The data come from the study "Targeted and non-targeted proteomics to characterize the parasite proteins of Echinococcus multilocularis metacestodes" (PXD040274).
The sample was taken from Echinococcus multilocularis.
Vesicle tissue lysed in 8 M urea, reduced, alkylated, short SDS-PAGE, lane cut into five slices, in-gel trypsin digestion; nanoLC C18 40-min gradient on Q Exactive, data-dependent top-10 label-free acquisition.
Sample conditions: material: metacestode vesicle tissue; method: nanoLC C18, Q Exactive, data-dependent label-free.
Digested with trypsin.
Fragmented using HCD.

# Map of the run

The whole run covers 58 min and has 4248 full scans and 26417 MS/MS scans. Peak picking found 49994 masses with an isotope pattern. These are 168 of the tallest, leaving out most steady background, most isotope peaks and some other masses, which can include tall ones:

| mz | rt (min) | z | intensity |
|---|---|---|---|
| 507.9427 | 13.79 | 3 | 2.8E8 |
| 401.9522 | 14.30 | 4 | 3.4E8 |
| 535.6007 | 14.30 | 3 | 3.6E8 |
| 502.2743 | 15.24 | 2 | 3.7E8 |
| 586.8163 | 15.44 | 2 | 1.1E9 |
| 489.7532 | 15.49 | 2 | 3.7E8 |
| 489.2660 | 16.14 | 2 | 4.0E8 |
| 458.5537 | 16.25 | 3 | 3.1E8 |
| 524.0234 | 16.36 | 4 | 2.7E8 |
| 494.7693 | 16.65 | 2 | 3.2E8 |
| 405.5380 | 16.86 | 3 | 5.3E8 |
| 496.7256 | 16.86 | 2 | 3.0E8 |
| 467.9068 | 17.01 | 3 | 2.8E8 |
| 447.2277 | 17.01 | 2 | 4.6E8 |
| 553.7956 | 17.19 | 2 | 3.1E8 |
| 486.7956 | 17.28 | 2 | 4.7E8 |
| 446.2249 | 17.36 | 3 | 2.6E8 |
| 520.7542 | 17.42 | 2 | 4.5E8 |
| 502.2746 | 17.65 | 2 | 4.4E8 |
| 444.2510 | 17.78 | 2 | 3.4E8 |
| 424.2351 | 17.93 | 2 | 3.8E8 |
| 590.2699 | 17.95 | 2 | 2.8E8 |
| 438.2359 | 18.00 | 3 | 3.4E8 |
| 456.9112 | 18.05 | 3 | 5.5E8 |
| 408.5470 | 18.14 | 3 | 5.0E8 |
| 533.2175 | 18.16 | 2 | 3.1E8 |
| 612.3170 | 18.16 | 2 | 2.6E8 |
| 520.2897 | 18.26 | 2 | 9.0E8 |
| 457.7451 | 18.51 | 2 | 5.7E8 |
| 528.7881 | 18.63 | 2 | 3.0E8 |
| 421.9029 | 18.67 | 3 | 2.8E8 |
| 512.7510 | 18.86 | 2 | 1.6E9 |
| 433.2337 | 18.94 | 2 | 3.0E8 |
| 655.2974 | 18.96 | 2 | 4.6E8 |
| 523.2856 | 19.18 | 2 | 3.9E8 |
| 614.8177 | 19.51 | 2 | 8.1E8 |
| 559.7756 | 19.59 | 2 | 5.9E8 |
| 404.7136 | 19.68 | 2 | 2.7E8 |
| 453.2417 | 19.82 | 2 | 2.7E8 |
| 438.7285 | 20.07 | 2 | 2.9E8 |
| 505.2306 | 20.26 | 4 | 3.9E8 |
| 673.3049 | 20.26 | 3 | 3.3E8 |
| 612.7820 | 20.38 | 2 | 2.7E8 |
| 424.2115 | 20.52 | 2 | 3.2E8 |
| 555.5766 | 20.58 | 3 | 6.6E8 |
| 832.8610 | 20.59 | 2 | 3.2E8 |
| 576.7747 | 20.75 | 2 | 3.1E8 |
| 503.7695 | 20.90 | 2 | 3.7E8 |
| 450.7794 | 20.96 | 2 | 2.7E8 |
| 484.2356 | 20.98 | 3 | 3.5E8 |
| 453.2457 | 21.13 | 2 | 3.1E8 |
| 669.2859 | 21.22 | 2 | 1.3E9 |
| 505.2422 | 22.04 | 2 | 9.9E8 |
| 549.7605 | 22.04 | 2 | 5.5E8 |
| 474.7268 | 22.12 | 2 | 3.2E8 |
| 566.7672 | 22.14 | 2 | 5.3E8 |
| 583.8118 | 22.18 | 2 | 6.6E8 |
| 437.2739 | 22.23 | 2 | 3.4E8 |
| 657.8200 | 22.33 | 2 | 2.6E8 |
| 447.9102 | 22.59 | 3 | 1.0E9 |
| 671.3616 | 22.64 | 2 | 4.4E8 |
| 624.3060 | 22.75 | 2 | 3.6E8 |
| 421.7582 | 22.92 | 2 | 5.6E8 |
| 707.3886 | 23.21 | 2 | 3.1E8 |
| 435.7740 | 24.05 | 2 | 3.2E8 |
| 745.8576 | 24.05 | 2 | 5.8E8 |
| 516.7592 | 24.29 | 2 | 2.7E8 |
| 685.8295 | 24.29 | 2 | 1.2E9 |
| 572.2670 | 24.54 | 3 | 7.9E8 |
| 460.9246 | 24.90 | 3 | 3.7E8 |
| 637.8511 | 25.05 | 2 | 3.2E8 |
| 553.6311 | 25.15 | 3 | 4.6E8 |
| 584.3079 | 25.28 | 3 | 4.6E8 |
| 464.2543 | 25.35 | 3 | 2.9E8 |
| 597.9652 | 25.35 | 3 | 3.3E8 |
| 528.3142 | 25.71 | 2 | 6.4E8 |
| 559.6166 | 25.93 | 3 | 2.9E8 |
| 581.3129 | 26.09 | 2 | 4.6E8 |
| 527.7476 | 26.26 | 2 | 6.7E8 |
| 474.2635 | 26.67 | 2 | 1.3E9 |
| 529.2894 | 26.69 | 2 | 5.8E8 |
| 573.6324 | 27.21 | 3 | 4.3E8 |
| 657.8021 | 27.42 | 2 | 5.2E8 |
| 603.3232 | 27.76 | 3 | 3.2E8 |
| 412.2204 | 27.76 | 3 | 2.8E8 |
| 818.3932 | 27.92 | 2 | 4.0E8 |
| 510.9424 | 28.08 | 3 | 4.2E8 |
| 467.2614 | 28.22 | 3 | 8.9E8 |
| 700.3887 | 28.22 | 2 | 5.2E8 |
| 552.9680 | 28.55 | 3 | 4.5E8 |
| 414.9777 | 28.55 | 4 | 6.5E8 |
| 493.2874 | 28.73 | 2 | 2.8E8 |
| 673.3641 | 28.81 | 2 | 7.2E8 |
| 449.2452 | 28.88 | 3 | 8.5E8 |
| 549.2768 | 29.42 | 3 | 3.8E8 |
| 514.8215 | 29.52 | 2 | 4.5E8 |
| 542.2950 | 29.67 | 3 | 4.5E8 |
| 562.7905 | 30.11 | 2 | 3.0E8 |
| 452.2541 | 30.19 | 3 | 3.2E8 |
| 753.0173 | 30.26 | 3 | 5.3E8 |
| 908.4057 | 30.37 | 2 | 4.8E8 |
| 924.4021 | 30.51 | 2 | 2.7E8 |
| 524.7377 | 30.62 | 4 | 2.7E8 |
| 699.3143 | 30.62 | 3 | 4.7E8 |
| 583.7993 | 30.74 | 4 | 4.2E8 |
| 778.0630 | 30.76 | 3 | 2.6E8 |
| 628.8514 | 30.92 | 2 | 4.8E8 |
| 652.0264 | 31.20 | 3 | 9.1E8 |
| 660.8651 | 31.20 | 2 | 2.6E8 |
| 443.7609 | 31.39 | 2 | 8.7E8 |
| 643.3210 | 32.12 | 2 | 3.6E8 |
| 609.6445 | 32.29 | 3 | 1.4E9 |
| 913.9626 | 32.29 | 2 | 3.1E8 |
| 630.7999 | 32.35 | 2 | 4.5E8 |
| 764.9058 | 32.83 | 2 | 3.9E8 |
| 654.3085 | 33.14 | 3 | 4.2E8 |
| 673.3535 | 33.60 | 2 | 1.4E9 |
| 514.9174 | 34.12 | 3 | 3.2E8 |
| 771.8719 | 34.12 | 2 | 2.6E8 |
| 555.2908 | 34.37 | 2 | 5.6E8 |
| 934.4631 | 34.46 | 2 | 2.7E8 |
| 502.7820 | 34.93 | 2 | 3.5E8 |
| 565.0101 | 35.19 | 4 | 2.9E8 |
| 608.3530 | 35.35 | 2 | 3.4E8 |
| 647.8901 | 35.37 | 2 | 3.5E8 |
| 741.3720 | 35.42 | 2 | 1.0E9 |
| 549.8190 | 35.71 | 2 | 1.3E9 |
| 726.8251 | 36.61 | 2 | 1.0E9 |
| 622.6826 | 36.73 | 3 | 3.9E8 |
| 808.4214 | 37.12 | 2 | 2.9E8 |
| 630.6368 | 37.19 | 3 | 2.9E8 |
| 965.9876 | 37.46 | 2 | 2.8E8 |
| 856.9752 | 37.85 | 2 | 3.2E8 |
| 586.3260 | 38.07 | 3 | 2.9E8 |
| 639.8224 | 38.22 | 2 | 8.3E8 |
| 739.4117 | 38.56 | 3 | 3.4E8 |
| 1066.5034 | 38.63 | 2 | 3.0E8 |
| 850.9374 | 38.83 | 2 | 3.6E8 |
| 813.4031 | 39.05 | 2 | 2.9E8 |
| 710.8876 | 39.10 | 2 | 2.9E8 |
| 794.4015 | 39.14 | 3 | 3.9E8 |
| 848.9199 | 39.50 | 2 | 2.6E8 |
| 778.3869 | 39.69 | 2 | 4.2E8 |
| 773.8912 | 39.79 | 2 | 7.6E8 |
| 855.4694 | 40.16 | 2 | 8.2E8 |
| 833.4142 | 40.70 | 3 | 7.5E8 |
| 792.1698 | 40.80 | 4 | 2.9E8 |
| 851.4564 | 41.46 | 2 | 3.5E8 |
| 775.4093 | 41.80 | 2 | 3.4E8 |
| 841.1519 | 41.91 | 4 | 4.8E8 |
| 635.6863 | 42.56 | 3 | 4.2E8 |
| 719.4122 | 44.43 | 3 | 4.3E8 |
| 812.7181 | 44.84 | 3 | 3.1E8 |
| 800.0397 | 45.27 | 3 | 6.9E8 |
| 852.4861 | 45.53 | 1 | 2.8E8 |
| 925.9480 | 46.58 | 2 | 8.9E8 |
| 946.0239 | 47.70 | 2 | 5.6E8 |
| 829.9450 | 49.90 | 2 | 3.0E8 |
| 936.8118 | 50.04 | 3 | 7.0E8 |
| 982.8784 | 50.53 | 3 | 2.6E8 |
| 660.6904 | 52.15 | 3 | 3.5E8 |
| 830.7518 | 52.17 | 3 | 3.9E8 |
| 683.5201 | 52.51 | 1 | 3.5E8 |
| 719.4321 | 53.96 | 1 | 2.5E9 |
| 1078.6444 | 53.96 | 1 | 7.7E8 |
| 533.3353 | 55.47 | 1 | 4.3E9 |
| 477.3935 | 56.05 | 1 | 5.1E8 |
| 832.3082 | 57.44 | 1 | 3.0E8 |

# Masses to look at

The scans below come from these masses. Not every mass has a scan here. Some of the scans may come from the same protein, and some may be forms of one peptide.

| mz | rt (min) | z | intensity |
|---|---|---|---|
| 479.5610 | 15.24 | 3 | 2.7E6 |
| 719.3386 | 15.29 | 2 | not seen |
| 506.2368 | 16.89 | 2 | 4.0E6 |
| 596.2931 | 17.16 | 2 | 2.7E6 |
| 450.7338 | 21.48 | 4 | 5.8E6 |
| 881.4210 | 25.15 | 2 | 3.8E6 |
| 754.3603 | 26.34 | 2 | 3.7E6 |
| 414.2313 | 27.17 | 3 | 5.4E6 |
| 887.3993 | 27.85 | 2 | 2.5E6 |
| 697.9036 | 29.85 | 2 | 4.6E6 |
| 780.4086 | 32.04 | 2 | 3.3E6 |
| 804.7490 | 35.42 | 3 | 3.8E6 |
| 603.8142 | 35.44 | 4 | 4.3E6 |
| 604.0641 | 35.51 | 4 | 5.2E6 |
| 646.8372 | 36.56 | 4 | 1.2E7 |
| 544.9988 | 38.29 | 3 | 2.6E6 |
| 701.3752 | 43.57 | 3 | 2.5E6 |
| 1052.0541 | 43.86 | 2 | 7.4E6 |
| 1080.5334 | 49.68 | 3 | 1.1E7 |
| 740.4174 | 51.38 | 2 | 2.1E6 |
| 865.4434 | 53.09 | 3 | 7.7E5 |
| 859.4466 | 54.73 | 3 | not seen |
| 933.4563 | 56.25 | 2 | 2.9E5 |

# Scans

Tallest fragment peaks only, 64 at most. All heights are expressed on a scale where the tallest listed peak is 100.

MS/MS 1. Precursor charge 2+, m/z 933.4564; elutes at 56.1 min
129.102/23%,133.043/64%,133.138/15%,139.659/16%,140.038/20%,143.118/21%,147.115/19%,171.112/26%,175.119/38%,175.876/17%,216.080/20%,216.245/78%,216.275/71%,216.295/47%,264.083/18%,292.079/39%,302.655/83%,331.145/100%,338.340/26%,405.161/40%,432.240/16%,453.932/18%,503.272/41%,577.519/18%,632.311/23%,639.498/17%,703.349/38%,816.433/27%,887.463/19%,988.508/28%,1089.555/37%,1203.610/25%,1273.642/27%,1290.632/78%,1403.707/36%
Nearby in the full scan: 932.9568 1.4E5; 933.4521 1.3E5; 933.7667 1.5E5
Interpretation: no reliable match
Several fragments fit a peptide of similar m/z: AVC(cam)MLSNTTAIAEAWAR, charge 2, m/z 932.95; its peaks: b2+ 171.112, y1+ 175.119, b3+ 331.145, y4+ 503.272, y5+ 632.311, y6+ 703.349, y7+ 816.433, y11+ 1203.610

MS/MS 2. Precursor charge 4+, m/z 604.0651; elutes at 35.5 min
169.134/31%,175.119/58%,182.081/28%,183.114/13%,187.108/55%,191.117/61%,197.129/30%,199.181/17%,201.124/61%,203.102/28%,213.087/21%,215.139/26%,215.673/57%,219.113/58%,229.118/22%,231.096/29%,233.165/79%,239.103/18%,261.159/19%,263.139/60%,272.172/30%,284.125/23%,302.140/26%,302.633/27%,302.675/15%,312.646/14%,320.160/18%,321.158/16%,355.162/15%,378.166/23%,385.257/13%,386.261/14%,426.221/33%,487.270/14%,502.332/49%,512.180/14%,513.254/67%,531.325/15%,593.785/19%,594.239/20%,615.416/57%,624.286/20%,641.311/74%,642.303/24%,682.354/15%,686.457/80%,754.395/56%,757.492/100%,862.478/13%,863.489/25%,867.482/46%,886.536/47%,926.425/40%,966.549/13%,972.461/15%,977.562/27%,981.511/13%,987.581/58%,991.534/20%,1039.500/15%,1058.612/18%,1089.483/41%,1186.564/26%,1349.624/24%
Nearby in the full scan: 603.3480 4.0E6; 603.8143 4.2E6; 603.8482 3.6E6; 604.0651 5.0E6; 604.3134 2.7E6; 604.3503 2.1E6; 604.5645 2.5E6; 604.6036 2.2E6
Interpretation: FLEDERPIADYPVLLQSGGHR with an M+1 precursor (0.99)
Source protein: SH3 and multiple ankyrin repeat domains protein (EmuJ_001127100, A0A068YG58)
Peak labels:
175.119: y1+
426.221: y4+
513.254: y5+
641.311: y6+
321.158: y6++
754.395: y7+
867.482: y8+
966.549: y9+
261.159: b2+
1186.564: b10+
593.785: b10++
1349.624: b11+
624.286: y6-NH3+
312.646: y6-NH3++
233.165: a2+

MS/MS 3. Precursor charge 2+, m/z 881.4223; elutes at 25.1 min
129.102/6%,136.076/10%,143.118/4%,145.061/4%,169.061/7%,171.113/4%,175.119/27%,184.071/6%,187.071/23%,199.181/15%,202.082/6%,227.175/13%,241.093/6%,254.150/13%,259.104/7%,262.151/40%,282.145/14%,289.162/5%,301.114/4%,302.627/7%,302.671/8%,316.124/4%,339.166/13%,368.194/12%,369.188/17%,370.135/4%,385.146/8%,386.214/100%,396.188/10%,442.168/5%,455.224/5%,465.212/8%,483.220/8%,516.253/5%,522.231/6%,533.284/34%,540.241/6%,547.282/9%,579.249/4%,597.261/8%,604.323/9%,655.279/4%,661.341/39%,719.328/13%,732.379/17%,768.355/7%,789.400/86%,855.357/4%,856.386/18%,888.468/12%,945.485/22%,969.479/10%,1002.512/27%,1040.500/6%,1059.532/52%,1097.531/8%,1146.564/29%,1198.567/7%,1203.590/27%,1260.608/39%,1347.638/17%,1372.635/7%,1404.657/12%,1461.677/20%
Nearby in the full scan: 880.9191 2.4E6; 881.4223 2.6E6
Interpretation: EGIGGSGGSGGGVGAGAFPNR with an M+1 precursor (0.99)
Source protein: Phosphatidylinositol-4,5-bisphosphate 4-phosphatase (EmuJ_000284000, A0A068XZ18)
Peak labels:
175.119: y1+
289.162: y2+
386.214: y3+
533.284: y4+
604.323: y5+
661.341: y6+
732.379: y7+
789.400: y8+
888.468: y9+
945.485: y10+
1002.512: y11+
1059.532: y12+
1146.564: y13+
1203.590: y14+
1260.608: y15+
1347.638: y16+
1404.657: y17+
1461.677: y18+
187.071: b2+
369.188: y3-NH3+
516.253: y4-NH3+
169.061: b2-H2O+
282.145: b3-H2O+
339.166: b4-H2O+
396.188: b5-H2O+
483.220: b6-H2O+
540.241: b7-H2O+
597.261: b8-H2O+
855.357: b12-H2O+
143.118: int GI-CO
145.061: int GS
171.113: int GI
184.071: int GGS-H2O
202.082: int GGS
259.104: int GGSG

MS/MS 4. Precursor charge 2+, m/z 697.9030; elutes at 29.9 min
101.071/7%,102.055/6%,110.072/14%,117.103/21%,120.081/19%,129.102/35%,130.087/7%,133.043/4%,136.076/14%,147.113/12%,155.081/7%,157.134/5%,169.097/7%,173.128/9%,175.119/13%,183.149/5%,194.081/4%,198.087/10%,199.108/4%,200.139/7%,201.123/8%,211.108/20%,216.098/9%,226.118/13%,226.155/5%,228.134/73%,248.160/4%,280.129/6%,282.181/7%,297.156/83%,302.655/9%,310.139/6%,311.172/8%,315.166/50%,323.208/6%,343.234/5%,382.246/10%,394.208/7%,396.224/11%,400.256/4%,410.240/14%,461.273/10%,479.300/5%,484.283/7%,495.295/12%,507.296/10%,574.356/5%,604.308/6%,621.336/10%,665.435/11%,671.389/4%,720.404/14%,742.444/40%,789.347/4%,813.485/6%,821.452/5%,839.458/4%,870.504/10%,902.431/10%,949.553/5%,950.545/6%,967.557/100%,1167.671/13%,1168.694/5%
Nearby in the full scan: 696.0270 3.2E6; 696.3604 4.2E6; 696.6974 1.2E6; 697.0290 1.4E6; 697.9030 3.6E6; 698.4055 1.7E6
Interpretation: VQSLPGAPALNVTK (0.99)
Source protein: Iron-sulfur clusters transporter ABCB7, mitochondrial (EmuJ_000928300, A0A068YE79)
Peak labels:
147.113: y1+
248.160: y2+
461.273: y4+
574.356: y5+
742.444: y7+
813.485: y8+
870.504: y9+
967.557: y10+
484.283: y10++
1167.671: y12+
228.134: b2+
315.166: b3+
821.452: b9+
129.102: y1-H2O+
130.087: y1-NH3+
949.553: y10-H2O+
211.108: b2-NH3+
297.156: b3-H2O+
410.240: b4-H2O+
507.296: b5-H2O+
200.139: a2+
155.081: int PG
169.097: int AP
173.128: int SL-CO
198.087: int QS-H2O
201.123: int SL
216.098: int QS
226.118: int PGA
282.181: int PAL
394.208: int PGAPA
396.224: int PALN
495.295: int PALNV
101.071: immonium Q

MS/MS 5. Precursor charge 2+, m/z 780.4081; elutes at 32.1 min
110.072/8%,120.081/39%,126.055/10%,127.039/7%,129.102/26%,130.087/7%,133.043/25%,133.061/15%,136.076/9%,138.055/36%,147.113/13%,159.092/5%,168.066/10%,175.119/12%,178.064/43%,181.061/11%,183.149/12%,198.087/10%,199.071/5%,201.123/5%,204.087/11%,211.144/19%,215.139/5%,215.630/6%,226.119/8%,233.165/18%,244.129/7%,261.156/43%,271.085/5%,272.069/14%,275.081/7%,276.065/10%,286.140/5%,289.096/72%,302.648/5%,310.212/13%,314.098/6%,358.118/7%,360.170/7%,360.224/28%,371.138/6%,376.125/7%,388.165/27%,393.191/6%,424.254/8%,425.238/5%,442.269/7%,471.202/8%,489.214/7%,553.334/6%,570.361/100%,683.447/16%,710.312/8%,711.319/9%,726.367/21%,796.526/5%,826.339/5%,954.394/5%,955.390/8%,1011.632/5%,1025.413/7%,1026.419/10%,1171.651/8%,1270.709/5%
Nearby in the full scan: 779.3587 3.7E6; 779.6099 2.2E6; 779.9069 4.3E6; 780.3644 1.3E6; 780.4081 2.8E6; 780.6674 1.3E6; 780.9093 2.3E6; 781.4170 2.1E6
Interpretation: C(cam)QVC(cam)NTIIPIVNK with an M+1 precursor (0.99)
Source protein: Phosphatidylinositol-4,5-bisphosphate 4-phosphatase (EmuJ_000284000, A0A068XZ18)
Peak labels:
147.113: y1+
261.156: y2+
360.224: y3+
570.361: y5+
683.447: y6+
796.526: y7+
1171.651: y10+
1270.709: y11+
289.096: b2+
388.165: b3+
129.102: y1-H2O+
130.087: y1-NH3+
244.129: y2-NH3+
553.334: y5-NH3+
271.085: b2-H2O+
272.069: b2-NH3+
371.138: b3-NH3+
133.043: a1+
360.170: a3+
183.149: int IP-CO
211.144: int IP
215.139: int TI
275.081: int C(cam)N
310.212: int PIV
424.254: int PIVN
442.269: int NTII
489.214: int C(cam)NTI

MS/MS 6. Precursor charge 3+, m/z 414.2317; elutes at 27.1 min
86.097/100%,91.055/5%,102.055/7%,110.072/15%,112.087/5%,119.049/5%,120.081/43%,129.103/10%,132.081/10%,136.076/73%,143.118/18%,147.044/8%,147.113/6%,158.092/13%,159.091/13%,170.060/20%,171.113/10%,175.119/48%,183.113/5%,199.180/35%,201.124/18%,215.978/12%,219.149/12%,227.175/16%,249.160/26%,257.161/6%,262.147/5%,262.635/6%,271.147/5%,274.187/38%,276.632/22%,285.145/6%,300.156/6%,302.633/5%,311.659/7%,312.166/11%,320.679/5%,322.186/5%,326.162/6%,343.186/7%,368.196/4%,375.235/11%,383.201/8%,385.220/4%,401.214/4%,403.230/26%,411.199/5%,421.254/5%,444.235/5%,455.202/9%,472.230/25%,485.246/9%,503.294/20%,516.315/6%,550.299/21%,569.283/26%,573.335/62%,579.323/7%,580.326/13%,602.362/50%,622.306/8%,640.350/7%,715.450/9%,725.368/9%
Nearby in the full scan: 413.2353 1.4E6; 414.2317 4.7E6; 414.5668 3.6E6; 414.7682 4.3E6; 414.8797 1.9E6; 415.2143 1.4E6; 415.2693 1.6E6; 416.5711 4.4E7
Interpretation: WREPVGLEVR (0.99)
Source protein: SH3 and multiple ankyrin repeat domains protein (EmuJ_001127100, A0A068YG58)
Peak labels:
175.119: y1+
274.187: y2+
403.230: y3+
516.315: y4+
573.335: y5+
343.186: b2+
472.230: b3+
569.283: b4+
285.145: b4++
725.368: b6+
158.092: y1-NH3+
257.161: y2-NH3+
385.220: y3-H2O+
326.162: b2-NH3+
455.202: b3-NH3+
276.632: b4-NH3++
444.235: a3+
143.118: int GL-CO
171.113: int GL
300.156: int GLE
383.201: int REP
86.097: immonium L/I
102.055: immonium E
112.087: immonium R-NH3
159.091: immonium W
Further peaks fit a co-eluting peptide: LLVQLSR, charge 2, m/z 414.77; its peaks: b2+ 227.175, y3+ 375.235, y4+ 503.294, y5+ 602.362, y6+ 715.450

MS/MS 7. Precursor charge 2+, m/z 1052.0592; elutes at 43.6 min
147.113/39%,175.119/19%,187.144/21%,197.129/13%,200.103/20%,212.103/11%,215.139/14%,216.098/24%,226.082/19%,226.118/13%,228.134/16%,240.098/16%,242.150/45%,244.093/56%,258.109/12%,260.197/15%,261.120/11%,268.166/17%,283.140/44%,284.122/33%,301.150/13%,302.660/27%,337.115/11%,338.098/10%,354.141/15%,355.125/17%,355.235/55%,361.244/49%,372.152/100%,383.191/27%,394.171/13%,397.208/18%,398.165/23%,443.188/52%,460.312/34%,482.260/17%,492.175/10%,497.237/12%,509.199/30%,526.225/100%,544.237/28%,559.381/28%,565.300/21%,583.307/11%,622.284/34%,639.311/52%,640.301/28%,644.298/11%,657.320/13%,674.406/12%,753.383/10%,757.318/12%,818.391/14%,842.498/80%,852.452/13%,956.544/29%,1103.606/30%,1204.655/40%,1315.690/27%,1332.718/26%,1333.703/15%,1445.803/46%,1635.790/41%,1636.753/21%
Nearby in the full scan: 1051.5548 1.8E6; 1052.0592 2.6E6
Interpretation: NEQATILQTFNPADVVTIK with an M+1 precursor (0.99)
Source protein: SH3 and multiple ankyrin repeat domains protein (EmuJ_001127100, A0A068YG58)
Peak labels:
147.113: y1+
260.197: y2+
361.244: y3+
460.312: y4+
559.381: y5+
674.406: y6+
842.498: y8+
956.544: y9+
1103.606: y10+
1204.655: y11+
1332.718: y12+
1445.803: y13+
244.093: b2+
372.152: b3+
443.188: b4+
544.237: b5+
657.320: b6+
1315.690: y12-NH3+
226.082: b2-H2O+
354.141: b3-H2O+
355.125: b3-NH3+
526.225: b5-H2O+
639.311: b6-H2O+
753.383: b7-NH3+
216.098: a2+
187.144: int TI-CO
197.129: int TI-H2O
200.103: int QA
212.103: int NP
215.139: int TI
240.098: int EQ-H2O
242.150: int LQ
258.109: int EQ
283.140: int NPA
284.122: int PAD
301.150: int QAT
355.235: int ILQ
383.191: int PADV
398.165: int NPAD
482.260: int PADVV
583.307: int PADVVT

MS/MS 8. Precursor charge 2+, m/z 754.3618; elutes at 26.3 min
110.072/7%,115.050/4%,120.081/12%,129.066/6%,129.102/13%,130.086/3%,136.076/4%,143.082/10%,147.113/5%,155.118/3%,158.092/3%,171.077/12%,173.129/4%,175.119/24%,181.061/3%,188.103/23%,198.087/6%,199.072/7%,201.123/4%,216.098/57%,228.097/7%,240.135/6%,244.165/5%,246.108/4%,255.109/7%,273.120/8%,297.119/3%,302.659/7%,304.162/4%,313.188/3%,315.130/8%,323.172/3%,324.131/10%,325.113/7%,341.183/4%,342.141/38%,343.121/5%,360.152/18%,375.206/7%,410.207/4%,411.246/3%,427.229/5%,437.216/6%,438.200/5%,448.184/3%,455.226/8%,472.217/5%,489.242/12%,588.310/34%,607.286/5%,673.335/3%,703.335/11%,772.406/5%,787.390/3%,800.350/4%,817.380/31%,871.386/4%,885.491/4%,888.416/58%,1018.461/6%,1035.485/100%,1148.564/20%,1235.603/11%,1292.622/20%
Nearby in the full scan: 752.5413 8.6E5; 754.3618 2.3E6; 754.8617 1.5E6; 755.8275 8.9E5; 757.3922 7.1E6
Interpretation: NTGSIFANDVNAER (0.99)
Source protein: Nucleolar protein nol1:nop2 (EmuJ_000218300, A0A087W144)
Peak labels:
175.119: y1+
304.162: y2+
489.242: y4+
588.310: y5+
703.335: y6+
817.380: y7+
888.416: y8+
1035.485: y9+
1148.564: y10+
1235.603: y11+
1292.622: y12+
216.098: b2+
273.120: b3+
360.152: b4+
158.092: y1-NH3+
472.217: y4-NH3+
800.350: y7-NH3+
871.386: y8-NH3+
1018.461: y9-NH3+
198.087: b2-H2O+
199.072: b2-NH3+
255.109: b3-H2O+
342.141: b4-H2O+
455.226: b5-H2O+
673.335: b7-H2O+
188.103: a2+
173.129: int SI-CO
201.123: int SI
228.097: int TGS-H2O
246.108: int TGS
297.119: int NAE-H2O
315.130: int NAE
448.184: int FAND
120.081: immonium F

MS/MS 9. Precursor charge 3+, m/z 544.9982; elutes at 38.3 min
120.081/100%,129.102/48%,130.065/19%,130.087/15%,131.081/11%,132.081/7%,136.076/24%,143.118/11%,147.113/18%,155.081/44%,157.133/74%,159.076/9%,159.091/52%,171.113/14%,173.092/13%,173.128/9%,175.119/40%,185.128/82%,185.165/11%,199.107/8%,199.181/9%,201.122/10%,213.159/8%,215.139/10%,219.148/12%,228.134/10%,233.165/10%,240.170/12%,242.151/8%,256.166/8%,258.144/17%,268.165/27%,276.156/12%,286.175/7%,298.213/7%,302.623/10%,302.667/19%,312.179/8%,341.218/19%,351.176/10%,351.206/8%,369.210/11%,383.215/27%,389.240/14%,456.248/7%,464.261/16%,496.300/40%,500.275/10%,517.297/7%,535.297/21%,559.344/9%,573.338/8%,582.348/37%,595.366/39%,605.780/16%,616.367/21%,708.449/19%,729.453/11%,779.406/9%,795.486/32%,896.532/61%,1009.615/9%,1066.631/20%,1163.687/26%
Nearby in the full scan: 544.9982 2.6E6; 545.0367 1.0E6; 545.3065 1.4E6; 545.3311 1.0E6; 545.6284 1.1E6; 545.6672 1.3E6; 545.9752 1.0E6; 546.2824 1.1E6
Interpretation: LAIATPGITSLVIAHR (0.99)
Source protein: Iron-sulfur clusters transporter ABCB7, mitochondrial (EmuJ_000928300, A0A068YE79)
Peak labels:
175.119: y1+
312.179: y2+
383.215: y3+
496.300: y4+
595.366: y5+
708.449: y6+
795.486: y7+
896.532: y8+
1009.615: y9+
1066.631: y10+
1163.687: y11+
582.348: y11++
185.128: b2+
298.213: b3+
389.240: y7-H2O++
573.338: y11-H2O++
157.133: a2+
143.118: int GI-CO
155.081: int PG
171.113: int GI
173.092: int AT
173.128: int SL-CO
185.165: int LV-CO
199.107: int TP
201.122: int SL
213.159: int LV
215.139: int IT
256.166: int AIA
268.165: int PGI
286.175: int IAT
369.210: int TPGI
456.248: int PGITS

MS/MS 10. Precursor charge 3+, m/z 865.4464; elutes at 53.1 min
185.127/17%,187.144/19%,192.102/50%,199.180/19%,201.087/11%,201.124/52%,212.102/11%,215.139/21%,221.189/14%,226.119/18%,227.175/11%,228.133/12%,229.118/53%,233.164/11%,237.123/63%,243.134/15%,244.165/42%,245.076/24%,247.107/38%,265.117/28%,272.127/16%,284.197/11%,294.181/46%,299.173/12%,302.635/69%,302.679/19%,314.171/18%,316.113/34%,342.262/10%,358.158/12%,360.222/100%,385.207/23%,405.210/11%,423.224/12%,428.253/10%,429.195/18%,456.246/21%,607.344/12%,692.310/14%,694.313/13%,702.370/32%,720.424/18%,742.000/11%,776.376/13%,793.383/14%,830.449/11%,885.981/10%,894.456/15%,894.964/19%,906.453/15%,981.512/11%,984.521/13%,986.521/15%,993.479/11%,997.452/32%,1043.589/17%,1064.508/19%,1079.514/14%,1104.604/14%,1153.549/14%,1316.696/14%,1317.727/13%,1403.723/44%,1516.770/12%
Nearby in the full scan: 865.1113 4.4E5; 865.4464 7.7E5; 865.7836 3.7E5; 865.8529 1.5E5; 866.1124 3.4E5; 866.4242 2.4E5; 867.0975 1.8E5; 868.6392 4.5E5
Interpretation: no reliable match

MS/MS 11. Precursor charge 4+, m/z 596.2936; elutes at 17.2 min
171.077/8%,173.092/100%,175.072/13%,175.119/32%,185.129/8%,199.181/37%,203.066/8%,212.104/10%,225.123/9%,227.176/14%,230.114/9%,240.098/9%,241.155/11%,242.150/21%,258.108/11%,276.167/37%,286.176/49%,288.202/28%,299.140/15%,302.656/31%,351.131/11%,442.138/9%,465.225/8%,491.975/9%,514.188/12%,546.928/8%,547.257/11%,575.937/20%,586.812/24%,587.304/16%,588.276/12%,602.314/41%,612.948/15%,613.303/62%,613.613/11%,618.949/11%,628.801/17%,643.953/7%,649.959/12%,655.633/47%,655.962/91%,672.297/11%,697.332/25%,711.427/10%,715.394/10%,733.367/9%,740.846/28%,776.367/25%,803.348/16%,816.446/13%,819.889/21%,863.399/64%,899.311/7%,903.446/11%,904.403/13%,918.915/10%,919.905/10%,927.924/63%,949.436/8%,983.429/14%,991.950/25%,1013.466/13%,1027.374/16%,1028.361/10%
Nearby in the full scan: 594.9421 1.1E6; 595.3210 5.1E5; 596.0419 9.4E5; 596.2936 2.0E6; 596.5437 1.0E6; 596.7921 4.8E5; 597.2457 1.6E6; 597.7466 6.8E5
Interpretation: TALLQESSASHSRPSTDHAETR with an M+1 precursor (0.99)
Source protein: Phosphatidylinositol-4,5-bisphosphate 4-phosphatase (EmuJ_000284000, A0A068XZ18)
Peak labels:
175.119: y1+
276.167: y2+
613.303: y5+
1013.466: y9+
628.801: y11++
697.332: y12++
465.225: y12+++
740.846: y13++
776.367: y14++
819.889: y15++
546.928: y15+++
863.399: y16++
575.937: y16+++
927.924: y17++
618.949: y17+++
991.950: y18++
173.092: b2+
286.176: b3+
733.367: b14++
230.114: y4-NH3++
918.915: y17-H2O++
983.429: y18-NH3++
175.072: int SS
185.129: int AL
199.181: int LL-CO
227.176: int LL
240.098: int QE-H2O
242.150: int LQ
258.108: int QE

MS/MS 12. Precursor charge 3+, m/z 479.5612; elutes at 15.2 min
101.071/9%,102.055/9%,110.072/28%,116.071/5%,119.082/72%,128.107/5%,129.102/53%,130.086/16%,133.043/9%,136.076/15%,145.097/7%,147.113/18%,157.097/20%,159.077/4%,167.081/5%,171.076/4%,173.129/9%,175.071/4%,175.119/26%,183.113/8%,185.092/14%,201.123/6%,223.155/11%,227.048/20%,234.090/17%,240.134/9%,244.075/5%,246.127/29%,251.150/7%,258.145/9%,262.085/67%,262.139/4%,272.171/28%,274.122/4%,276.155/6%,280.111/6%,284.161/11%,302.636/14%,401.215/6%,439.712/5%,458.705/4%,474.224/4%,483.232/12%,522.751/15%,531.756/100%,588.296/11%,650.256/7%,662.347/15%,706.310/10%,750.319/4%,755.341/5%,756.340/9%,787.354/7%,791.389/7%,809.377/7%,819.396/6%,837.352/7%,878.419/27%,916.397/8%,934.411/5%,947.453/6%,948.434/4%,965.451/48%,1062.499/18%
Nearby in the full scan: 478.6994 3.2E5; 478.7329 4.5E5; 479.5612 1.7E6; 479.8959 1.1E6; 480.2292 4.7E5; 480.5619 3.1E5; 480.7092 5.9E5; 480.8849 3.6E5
Interpretation: TC(cam)IPSSETREEK (0.99)
Source protein: SH3 and multiple ankyrin repeat domains protein (EmuJ_001127100, A0A068YG58)
Peak labels:
147.113: y1+
276.155: y2+
662.347: y5+
791.389: y6+
878.419: y7+
439.712: y7++
965.451: y8+
483.232: y8++
1062.499: y9+
531.756: y9++
588.296: y10++
262.085: b2+
129.102: y1-H2O+
130.086: y1-NH3+
258.145: y2-H2O+
948.434: y8-NH3+
474.224: y8-H2O++
522.751: y9-H2O++
244.075: b2-H2O+
234.090: a2+
157.097: int PS-CO
167.081: int PS-H2O
175.071: int SS
185.092: int PS
246.127: int C(cam)I-CO
274.122: int C(cam)I
102.055: immonium E
133.043: immonium C(cam)

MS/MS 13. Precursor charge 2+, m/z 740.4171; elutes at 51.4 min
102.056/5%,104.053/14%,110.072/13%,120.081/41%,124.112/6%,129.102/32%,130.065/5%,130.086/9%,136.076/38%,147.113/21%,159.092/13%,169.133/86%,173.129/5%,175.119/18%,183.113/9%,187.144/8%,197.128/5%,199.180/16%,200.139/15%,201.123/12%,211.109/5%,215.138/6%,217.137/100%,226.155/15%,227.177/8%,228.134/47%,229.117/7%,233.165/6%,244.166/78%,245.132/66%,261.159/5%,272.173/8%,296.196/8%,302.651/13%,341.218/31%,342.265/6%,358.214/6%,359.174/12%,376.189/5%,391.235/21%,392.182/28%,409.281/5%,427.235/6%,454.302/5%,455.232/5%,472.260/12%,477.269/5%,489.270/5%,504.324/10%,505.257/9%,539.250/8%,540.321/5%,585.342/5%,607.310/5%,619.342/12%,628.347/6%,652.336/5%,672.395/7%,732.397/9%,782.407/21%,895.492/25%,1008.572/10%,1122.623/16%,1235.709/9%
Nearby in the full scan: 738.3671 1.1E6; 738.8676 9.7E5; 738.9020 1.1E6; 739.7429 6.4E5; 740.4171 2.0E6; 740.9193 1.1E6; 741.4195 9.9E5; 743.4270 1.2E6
Interpretation: LMINILYDLFPK (0.99)
Source protein: Nucleolar protein nol1:nop2 (EmuJ_000218300, A0A087W144)
Peak labels:
147.113: y1+
244.166: y2+
391.235: y3+
504.324: y4+
619.342: y5+
782.407: y6+
895.492: y7+
1008.572: y8+
1122.623: y9+
1235.709: y10+
245.132: b2+
358.214: b3+
472.260: b4+
585.342: b5+
129.102: y1-H2O+
130.086: y1-NH3+
226.155: y2-H2O+
455.232: b4-NH3+
217.137: a2+
199.180: int IL-CO
200.139: int IN-CO
201.123: int DL-CO
227.177: int IL
228.134: int IN
229.117: int DL
233.165: int LF-CO
261.159: int LF
341.218: int INI
359.174: int MIN
376.189: int DLF
392.182: int LYD
454.302: int INIL
539.250: int YDLF
104.053: immonium M
120.081: immonium F
136.076: immonium Y

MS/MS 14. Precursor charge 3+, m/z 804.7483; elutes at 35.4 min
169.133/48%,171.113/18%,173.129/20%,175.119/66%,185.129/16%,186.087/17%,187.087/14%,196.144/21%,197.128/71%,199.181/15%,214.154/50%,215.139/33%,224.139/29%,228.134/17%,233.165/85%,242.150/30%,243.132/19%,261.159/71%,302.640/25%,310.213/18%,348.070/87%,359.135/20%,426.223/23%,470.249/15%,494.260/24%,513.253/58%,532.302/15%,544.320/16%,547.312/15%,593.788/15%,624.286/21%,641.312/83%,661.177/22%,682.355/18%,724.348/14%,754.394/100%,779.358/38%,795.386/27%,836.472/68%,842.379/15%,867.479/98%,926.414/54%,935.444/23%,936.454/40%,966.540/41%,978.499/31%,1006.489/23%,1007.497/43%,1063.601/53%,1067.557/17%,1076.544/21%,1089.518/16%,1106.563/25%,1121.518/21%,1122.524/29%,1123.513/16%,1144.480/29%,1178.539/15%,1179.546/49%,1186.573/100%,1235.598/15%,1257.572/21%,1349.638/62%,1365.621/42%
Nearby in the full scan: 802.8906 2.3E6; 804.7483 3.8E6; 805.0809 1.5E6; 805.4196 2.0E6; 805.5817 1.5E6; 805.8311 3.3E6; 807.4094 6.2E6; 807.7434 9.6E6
Interpretation: FLEDERPIADYPVLLQSGGHR (0.99)
Source protein: SH3 and multiple ankyrin repeat domains protein (EmuJ_001127100, A0A068YG58)
Peak labels:
175.119: y1+
426.223: y4+
513.253: y5+
641.312: y6+
754.394: y7+
867.479: y8+
966.540: y9+
1063.601: y10+
532.302: y10++
1076.544: y19++
261.159: b2+
1186.573: b10+
593.788: b10++
1349.638: b11+
624.286: y6-NH3+
233.165: a2+
169.133: int PV-CO
185.129: int IA
197.128: int PV
214.154: int LQ-CO
215.139: int LE-CO
242.150: int LQ
243.132: int LE
310.213: int PVL

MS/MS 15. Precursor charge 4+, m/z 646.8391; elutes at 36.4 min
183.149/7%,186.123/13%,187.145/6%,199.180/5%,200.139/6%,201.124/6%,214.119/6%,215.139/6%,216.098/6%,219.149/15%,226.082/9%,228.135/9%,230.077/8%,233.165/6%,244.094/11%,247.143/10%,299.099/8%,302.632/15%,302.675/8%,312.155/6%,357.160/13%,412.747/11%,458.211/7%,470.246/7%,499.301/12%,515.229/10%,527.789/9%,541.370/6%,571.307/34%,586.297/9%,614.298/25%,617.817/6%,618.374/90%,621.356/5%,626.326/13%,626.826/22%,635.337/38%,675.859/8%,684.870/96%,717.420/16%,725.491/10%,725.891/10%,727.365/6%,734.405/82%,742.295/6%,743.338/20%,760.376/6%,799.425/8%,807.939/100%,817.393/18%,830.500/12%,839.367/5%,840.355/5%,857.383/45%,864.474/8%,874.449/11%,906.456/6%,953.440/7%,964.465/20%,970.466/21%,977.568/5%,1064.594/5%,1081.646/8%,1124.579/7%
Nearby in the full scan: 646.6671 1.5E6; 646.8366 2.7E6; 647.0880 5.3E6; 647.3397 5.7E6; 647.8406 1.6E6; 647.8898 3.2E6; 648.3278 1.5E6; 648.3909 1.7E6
Interpretation: C(cam)PVTGVENIFVVQSTESVGHLRR (0.98)
Source protein: SH3 and multiple ankyrin repeat domains protein (EmuJ_001127100, A0A068YG58)
Peak labels:
412.747: y7++
527.789: y9++
571.307: y10++
635.337: y11++
684.870: y12++
734.405: y13++
807.939: y14++
864.474: y15++
357.160: b3+
458.211: b4+
515.229: b5+
614.298: b6+
743.338: b7+
857.383: b8+
970.466: b9+
621.356: y5-NH3+
1124.579: y10-NH3+
626.326: y11-H2O++
626.826: y11-NH3++
675.859: y12-H2O++
725.891: y13-NH3++
799.425: y14-NH3++
839.367: b8-H2O+
840.355: b8-NH3+
953.440: b9-NH3+
200.139: int NI-CO
201.124: int VT
216.098: int QS
219.149: int FV-CO
226.082: int EN-H2O
228.135: int NI
244.094: int EN
247.143: int FV

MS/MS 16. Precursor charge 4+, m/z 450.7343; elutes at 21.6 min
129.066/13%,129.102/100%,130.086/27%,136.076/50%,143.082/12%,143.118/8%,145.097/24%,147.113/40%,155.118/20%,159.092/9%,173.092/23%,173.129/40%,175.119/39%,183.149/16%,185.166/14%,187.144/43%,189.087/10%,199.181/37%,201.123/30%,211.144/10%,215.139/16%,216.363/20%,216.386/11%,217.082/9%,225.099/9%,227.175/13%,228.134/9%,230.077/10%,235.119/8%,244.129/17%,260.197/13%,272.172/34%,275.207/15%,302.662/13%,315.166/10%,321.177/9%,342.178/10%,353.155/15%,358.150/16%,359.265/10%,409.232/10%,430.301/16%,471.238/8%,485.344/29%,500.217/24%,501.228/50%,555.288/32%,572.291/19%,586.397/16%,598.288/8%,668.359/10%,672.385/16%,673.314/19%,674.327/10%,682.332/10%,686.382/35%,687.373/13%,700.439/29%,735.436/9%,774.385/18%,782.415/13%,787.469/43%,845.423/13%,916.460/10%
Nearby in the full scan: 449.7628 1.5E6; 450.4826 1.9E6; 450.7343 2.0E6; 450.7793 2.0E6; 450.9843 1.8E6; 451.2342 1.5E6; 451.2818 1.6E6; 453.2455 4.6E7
Interpretation: KDGEAPITAAATTYHPR with an M+1 precursor (0.99)
Source protein: SH3 and multiple ankyrin repeat domains protein (EmuJ_001127100, A0A068YG58)
Peak labels:
175.119: y1+
272.172: y2+
409.232: y3+
572.291: y4+
774.385: y6+
845.423: y7+
916.460: y8+
244.129: b2+
501.228: b5+
598.288: b6+
315.166: int TAAA
136.076: immonium Y

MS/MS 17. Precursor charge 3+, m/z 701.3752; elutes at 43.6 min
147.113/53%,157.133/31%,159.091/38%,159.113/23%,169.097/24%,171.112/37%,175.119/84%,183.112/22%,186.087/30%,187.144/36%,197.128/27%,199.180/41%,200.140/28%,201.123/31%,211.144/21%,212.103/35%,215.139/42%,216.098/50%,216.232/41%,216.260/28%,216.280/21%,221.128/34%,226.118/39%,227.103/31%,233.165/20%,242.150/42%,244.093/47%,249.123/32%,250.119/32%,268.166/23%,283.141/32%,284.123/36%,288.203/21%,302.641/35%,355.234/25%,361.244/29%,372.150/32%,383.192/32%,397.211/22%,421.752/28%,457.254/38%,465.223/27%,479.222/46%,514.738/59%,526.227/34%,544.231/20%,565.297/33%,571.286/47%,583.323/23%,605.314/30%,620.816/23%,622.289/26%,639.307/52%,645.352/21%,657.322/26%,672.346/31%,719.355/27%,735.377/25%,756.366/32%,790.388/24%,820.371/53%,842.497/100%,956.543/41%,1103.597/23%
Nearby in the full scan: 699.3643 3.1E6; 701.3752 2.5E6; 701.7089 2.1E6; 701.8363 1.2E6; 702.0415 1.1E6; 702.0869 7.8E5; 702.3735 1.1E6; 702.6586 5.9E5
Interpretation: NEQATILQTFNPADVVTIK (0.99)
Source protein: SH3 and multiple ankyrin repeat domains protein (EmuJ_001127100, A0A068YG58)
Peak labels:
147.113: y1+
361.244: y3+
842.497: y8+
421.752: y8++
956.543: y9+
1103.597: y10+
244.093: b2+
372.150: b3+
544.231: b5+
657.322: b6+
526.227: b5-H2O+
639.307: b6-H2O+
216.098: a2+
283.141: int NPA
284.123: int PAD
355.234: int ILQ
383.192: int PADV

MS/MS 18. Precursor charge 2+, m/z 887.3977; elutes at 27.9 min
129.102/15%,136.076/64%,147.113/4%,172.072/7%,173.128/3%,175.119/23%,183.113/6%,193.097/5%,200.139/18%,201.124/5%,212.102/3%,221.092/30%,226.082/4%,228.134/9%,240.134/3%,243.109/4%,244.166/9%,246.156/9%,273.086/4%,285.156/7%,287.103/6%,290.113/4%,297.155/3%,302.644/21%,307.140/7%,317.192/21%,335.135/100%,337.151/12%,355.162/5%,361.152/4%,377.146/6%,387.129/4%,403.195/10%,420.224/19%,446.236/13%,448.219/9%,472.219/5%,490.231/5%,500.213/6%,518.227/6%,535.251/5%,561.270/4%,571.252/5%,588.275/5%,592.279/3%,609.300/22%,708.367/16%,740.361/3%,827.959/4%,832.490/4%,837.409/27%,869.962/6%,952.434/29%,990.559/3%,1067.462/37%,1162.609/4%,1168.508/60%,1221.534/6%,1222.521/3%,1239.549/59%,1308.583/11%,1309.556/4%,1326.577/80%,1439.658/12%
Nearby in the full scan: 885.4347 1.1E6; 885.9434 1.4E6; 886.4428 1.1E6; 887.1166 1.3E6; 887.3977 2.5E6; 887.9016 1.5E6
Interpretation: YGNLSATDDEVYEAAR (0.99)
Source protein: Iron-sulfur clusters transporter ABCB7, mitochondrial (EmuJ_000928300, A0A068YE79)
Peak labels:
175.119: y1+
246.156: y2+
317.192: y3+
446.236: y4+
609.300: y5+
708.367: y6+
837.409: y7+
952.434: y8+
1067.462: y9+
1168.508: y10+
1239.549: y11+
1326.577: y12+
1439.658: y13+
221.092: b2+
335.135: b3+
448.219: b4+
535.251: b5+
1221.534: y11-H2O+
1222.521: y11-NH3+
1309.556: y12-NH3+
518.227: b5-NH3+
588.275: b6-H2O+
193.097: a2+
307.140: a3+
420.224: a4+
172.072: int GN
173.128: int LS-CO
183.113: int LS-H2O
200.139: int NL-CO
201.124: int LS
228.134: int NL
285.156: int GNL
136.076: immonium Y

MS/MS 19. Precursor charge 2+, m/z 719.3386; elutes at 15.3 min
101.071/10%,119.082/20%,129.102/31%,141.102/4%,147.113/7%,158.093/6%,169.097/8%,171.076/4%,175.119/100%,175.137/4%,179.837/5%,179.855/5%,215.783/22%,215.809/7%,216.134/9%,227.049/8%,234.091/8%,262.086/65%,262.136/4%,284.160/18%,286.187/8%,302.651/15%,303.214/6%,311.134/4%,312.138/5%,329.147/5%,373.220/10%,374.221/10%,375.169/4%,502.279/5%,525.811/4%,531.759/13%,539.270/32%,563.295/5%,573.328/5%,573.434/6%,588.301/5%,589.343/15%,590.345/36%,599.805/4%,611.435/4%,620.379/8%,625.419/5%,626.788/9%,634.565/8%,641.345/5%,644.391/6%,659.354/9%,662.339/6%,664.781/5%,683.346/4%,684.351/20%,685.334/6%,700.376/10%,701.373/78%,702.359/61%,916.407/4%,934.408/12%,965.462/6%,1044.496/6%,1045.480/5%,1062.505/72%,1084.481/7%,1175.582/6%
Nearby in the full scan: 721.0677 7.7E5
Interpretation: TC(cam)IPSSETREEK with an M+1 precursor (0.75)
Source protein: SH3 and multiple ankyrin repeat domains protein (EmuJ_001127100, A0A068YG58), if the peptide is right
Peak labels:
147.113: y1+
662.339: y5+
965.462: y8+
1062.505: y9+
531.759: y9++
1175.582: y10+
588.301: y10++
262.086: b2+
375.169: b3+
129.102: y1-H2O+
1044.496: y9-H2O+
1045.480: y9-NH3+
234.091: a2+

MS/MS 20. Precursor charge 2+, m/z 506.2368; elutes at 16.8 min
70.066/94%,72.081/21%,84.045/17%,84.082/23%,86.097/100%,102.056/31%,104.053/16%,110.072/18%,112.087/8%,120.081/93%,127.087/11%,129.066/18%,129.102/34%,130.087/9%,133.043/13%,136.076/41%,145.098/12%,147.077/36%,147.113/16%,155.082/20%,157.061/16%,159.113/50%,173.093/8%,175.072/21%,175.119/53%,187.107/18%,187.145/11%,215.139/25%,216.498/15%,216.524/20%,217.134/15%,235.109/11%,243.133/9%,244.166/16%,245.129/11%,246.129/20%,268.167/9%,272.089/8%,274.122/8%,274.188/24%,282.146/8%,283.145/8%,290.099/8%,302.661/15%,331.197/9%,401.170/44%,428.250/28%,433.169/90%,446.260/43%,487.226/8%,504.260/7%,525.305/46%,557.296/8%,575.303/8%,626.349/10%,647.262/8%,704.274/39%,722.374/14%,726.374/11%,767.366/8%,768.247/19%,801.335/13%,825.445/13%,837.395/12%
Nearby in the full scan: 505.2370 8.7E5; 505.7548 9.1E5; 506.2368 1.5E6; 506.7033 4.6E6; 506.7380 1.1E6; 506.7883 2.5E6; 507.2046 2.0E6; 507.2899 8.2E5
Interpretation: SSDFEPTTK (0.99)
Source protein: Phosphatidylinositol-4,5-bisphosphate 4-phosphatase (EmuJ_000284000, A0A068XZ18)
Peak labels:
147.113: y1+
446.260: y4+
575.303: y5+
722.374: y6+
837.395: y7+
175.072: b2+
290.099: b3+
129.102: y1-H2O+
130.087: y1-NH3+
331.197: y3-H2O+
428.250: y4-H2O+
557.296: y5-H2O+
157.061: b2-H2O+
272.089: b3-H2O+
147.077: a2+
70.066: immonium P
84.045: immonium E-H2O
84.082: immonium K-NH3
102.056: immonium E
120.081: immonium F

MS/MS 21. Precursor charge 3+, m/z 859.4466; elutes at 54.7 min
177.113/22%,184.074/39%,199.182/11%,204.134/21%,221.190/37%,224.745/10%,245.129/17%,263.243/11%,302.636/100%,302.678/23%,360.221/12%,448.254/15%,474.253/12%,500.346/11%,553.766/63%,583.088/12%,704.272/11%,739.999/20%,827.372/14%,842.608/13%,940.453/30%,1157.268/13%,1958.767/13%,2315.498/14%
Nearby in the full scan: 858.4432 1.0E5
Interpretation: unassigned

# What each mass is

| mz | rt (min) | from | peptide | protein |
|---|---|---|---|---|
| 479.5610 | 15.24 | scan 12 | TC(cam)IPSSETREEK | SH3 and multiple ankyrin repeat domains protein (A0A068YG58) |
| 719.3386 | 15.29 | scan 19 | TC(cam)IPSSETREEK with an M+1 precursor (uncertain) | SH3 and multiple ankyrin repeat domains protein (A0A068YG58), if the peptide is right |
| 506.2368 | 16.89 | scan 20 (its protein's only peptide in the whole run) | SSDFEPTTK | Phosphatidylinositol-4,5-bisphosphate 4-phosphatase (A0A068XZ18) (rests on one peptide) |
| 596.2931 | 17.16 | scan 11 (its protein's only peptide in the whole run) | TALLQESSASHSRPSTDHAETR with an M+1 precursor | Phosphatidylinositol-4,5-bisphosphate 4-phosphatase (A0A068XZ18) (rests on one peptide) |
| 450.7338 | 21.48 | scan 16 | KDGEAPITAAATTYHPR with an M+1 precursor | SH3 and multiple ankyrin repeat domains protein (A0A068YG58) |
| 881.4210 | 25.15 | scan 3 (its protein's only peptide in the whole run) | EGIGGSGGSGGGVGAGAFPNR with an M+1 precursor | Phosphatidylinositol-4,5-bisphosphate 4-phosphatase (A0A068XZ18) (rests on one peptide) |
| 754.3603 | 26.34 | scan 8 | NTGSIFANDVNAER | Nucleolar protein nol1:nop2 (A0A087W144) |
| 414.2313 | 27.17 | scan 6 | WREPVGLEVR | SH3 and multiple ankyrin repeat domains protein (A0A068YG58) |
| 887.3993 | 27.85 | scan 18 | YGNLSATDDEVYEAAR | Iron-sulfur clusters transporter ABCB7, mitochondrial (A0A068YE79) |
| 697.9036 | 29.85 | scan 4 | VQSLPGAPALNVTK | Iron-sulfur clusters transporter ABCB7, mitochondrial (A0A068YE79) |
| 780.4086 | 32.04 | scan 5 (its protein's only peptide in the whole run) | C(cam)QVC(cam)NTIIPIVNK with an M+1 precursor | Phosphatidylinositol-4,5-bisphosphate 4-phosphatase (A0A068XZ18) (rests on one peptide) |
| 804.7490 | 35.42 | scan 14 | FLEDERPIADYPVLLQSGGHR | SH3 and multiple ankyrin repeat domains protein (A0A068YG58) |
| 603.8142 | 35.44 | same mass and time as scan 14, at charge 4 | FLEDERPIADYPVLLQSGGHR | SH3 and multiple ankyrin repeat domains protein (A0A068YG58) |
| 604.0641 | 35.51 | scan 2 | FLEDERPIADYPVLLQSGGHR with an M+1 precursor | SH3 and multiple ankyrin repeat domains protein (A0A068YG58) |
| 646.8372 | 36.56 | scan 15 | C(cam)PVTGVENIFVVQSTESVGHLRR | SH3 and multiple ankyrin repeat domains protein (A0A068YG58) |
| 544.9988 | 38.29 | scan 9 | LAIATPGITSLVIAHR | Iron-sulfur clusters transporter ABCB7, mitochondrial (A0A068YE79) |
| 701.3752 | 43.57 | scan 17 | NEQATILQTFNPADVVTIK | SH3 and multiple ankyrin repeat domains protein (A0A068YG58) |
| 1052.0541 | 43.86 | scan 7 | NEQATILQTFNPADVVTIK with an M+1 precursor | SH3 and multiple ankyrin repeat domains protein (A0A068YG58) |
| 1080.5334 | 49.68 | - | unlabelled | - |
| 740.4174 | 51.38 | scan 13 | LMINILYDLFPK | Nucleolar protein nol1:nop2 (A0A087W144) |
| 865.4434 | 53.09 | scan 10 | unlabelled | - |
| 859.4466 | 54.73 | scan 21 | unlabelled | - |
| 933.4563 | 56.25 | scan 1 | unlabelled | - |

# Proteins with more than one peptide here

- Scans 2, 6, 7, 12, 14, 15, 16 and 17: 6 peptides of SH3 and multiple ankyrin repeat domains protein (EmuJ_001127100, A0A068YG58). These scans cover residues 79-101, 131-151, 250-266, 432-450, 576-587 and 758-767 of its 1046 residues. Scan 19 may belong here too.
- Scans 3, 5, 11 and 20: 4 peptides of Phosphatidylinositol-4,5-bisphosphate 4-phosphatase (EmuJ_000284000, A0A068XZ18). These scans cover residues 5-48 and 121-141 of its 315 residues.
- Scans 4, 9 and 18: 3 peptides of Iron-sulfur clusters transporter ABCB7, mitochondrial (EmuJ_000928300, A0A068YE79). These scans cover residues 424-437, 542-557 and 625-640 of its 693 residues.
- Scans 8 and 13: 2 peptides of Nucleolar protein nol1:nop2 (EmuJ_000218300, A0A087W144). These scans cover residues 196-207 and 320-333 of its 495 residues.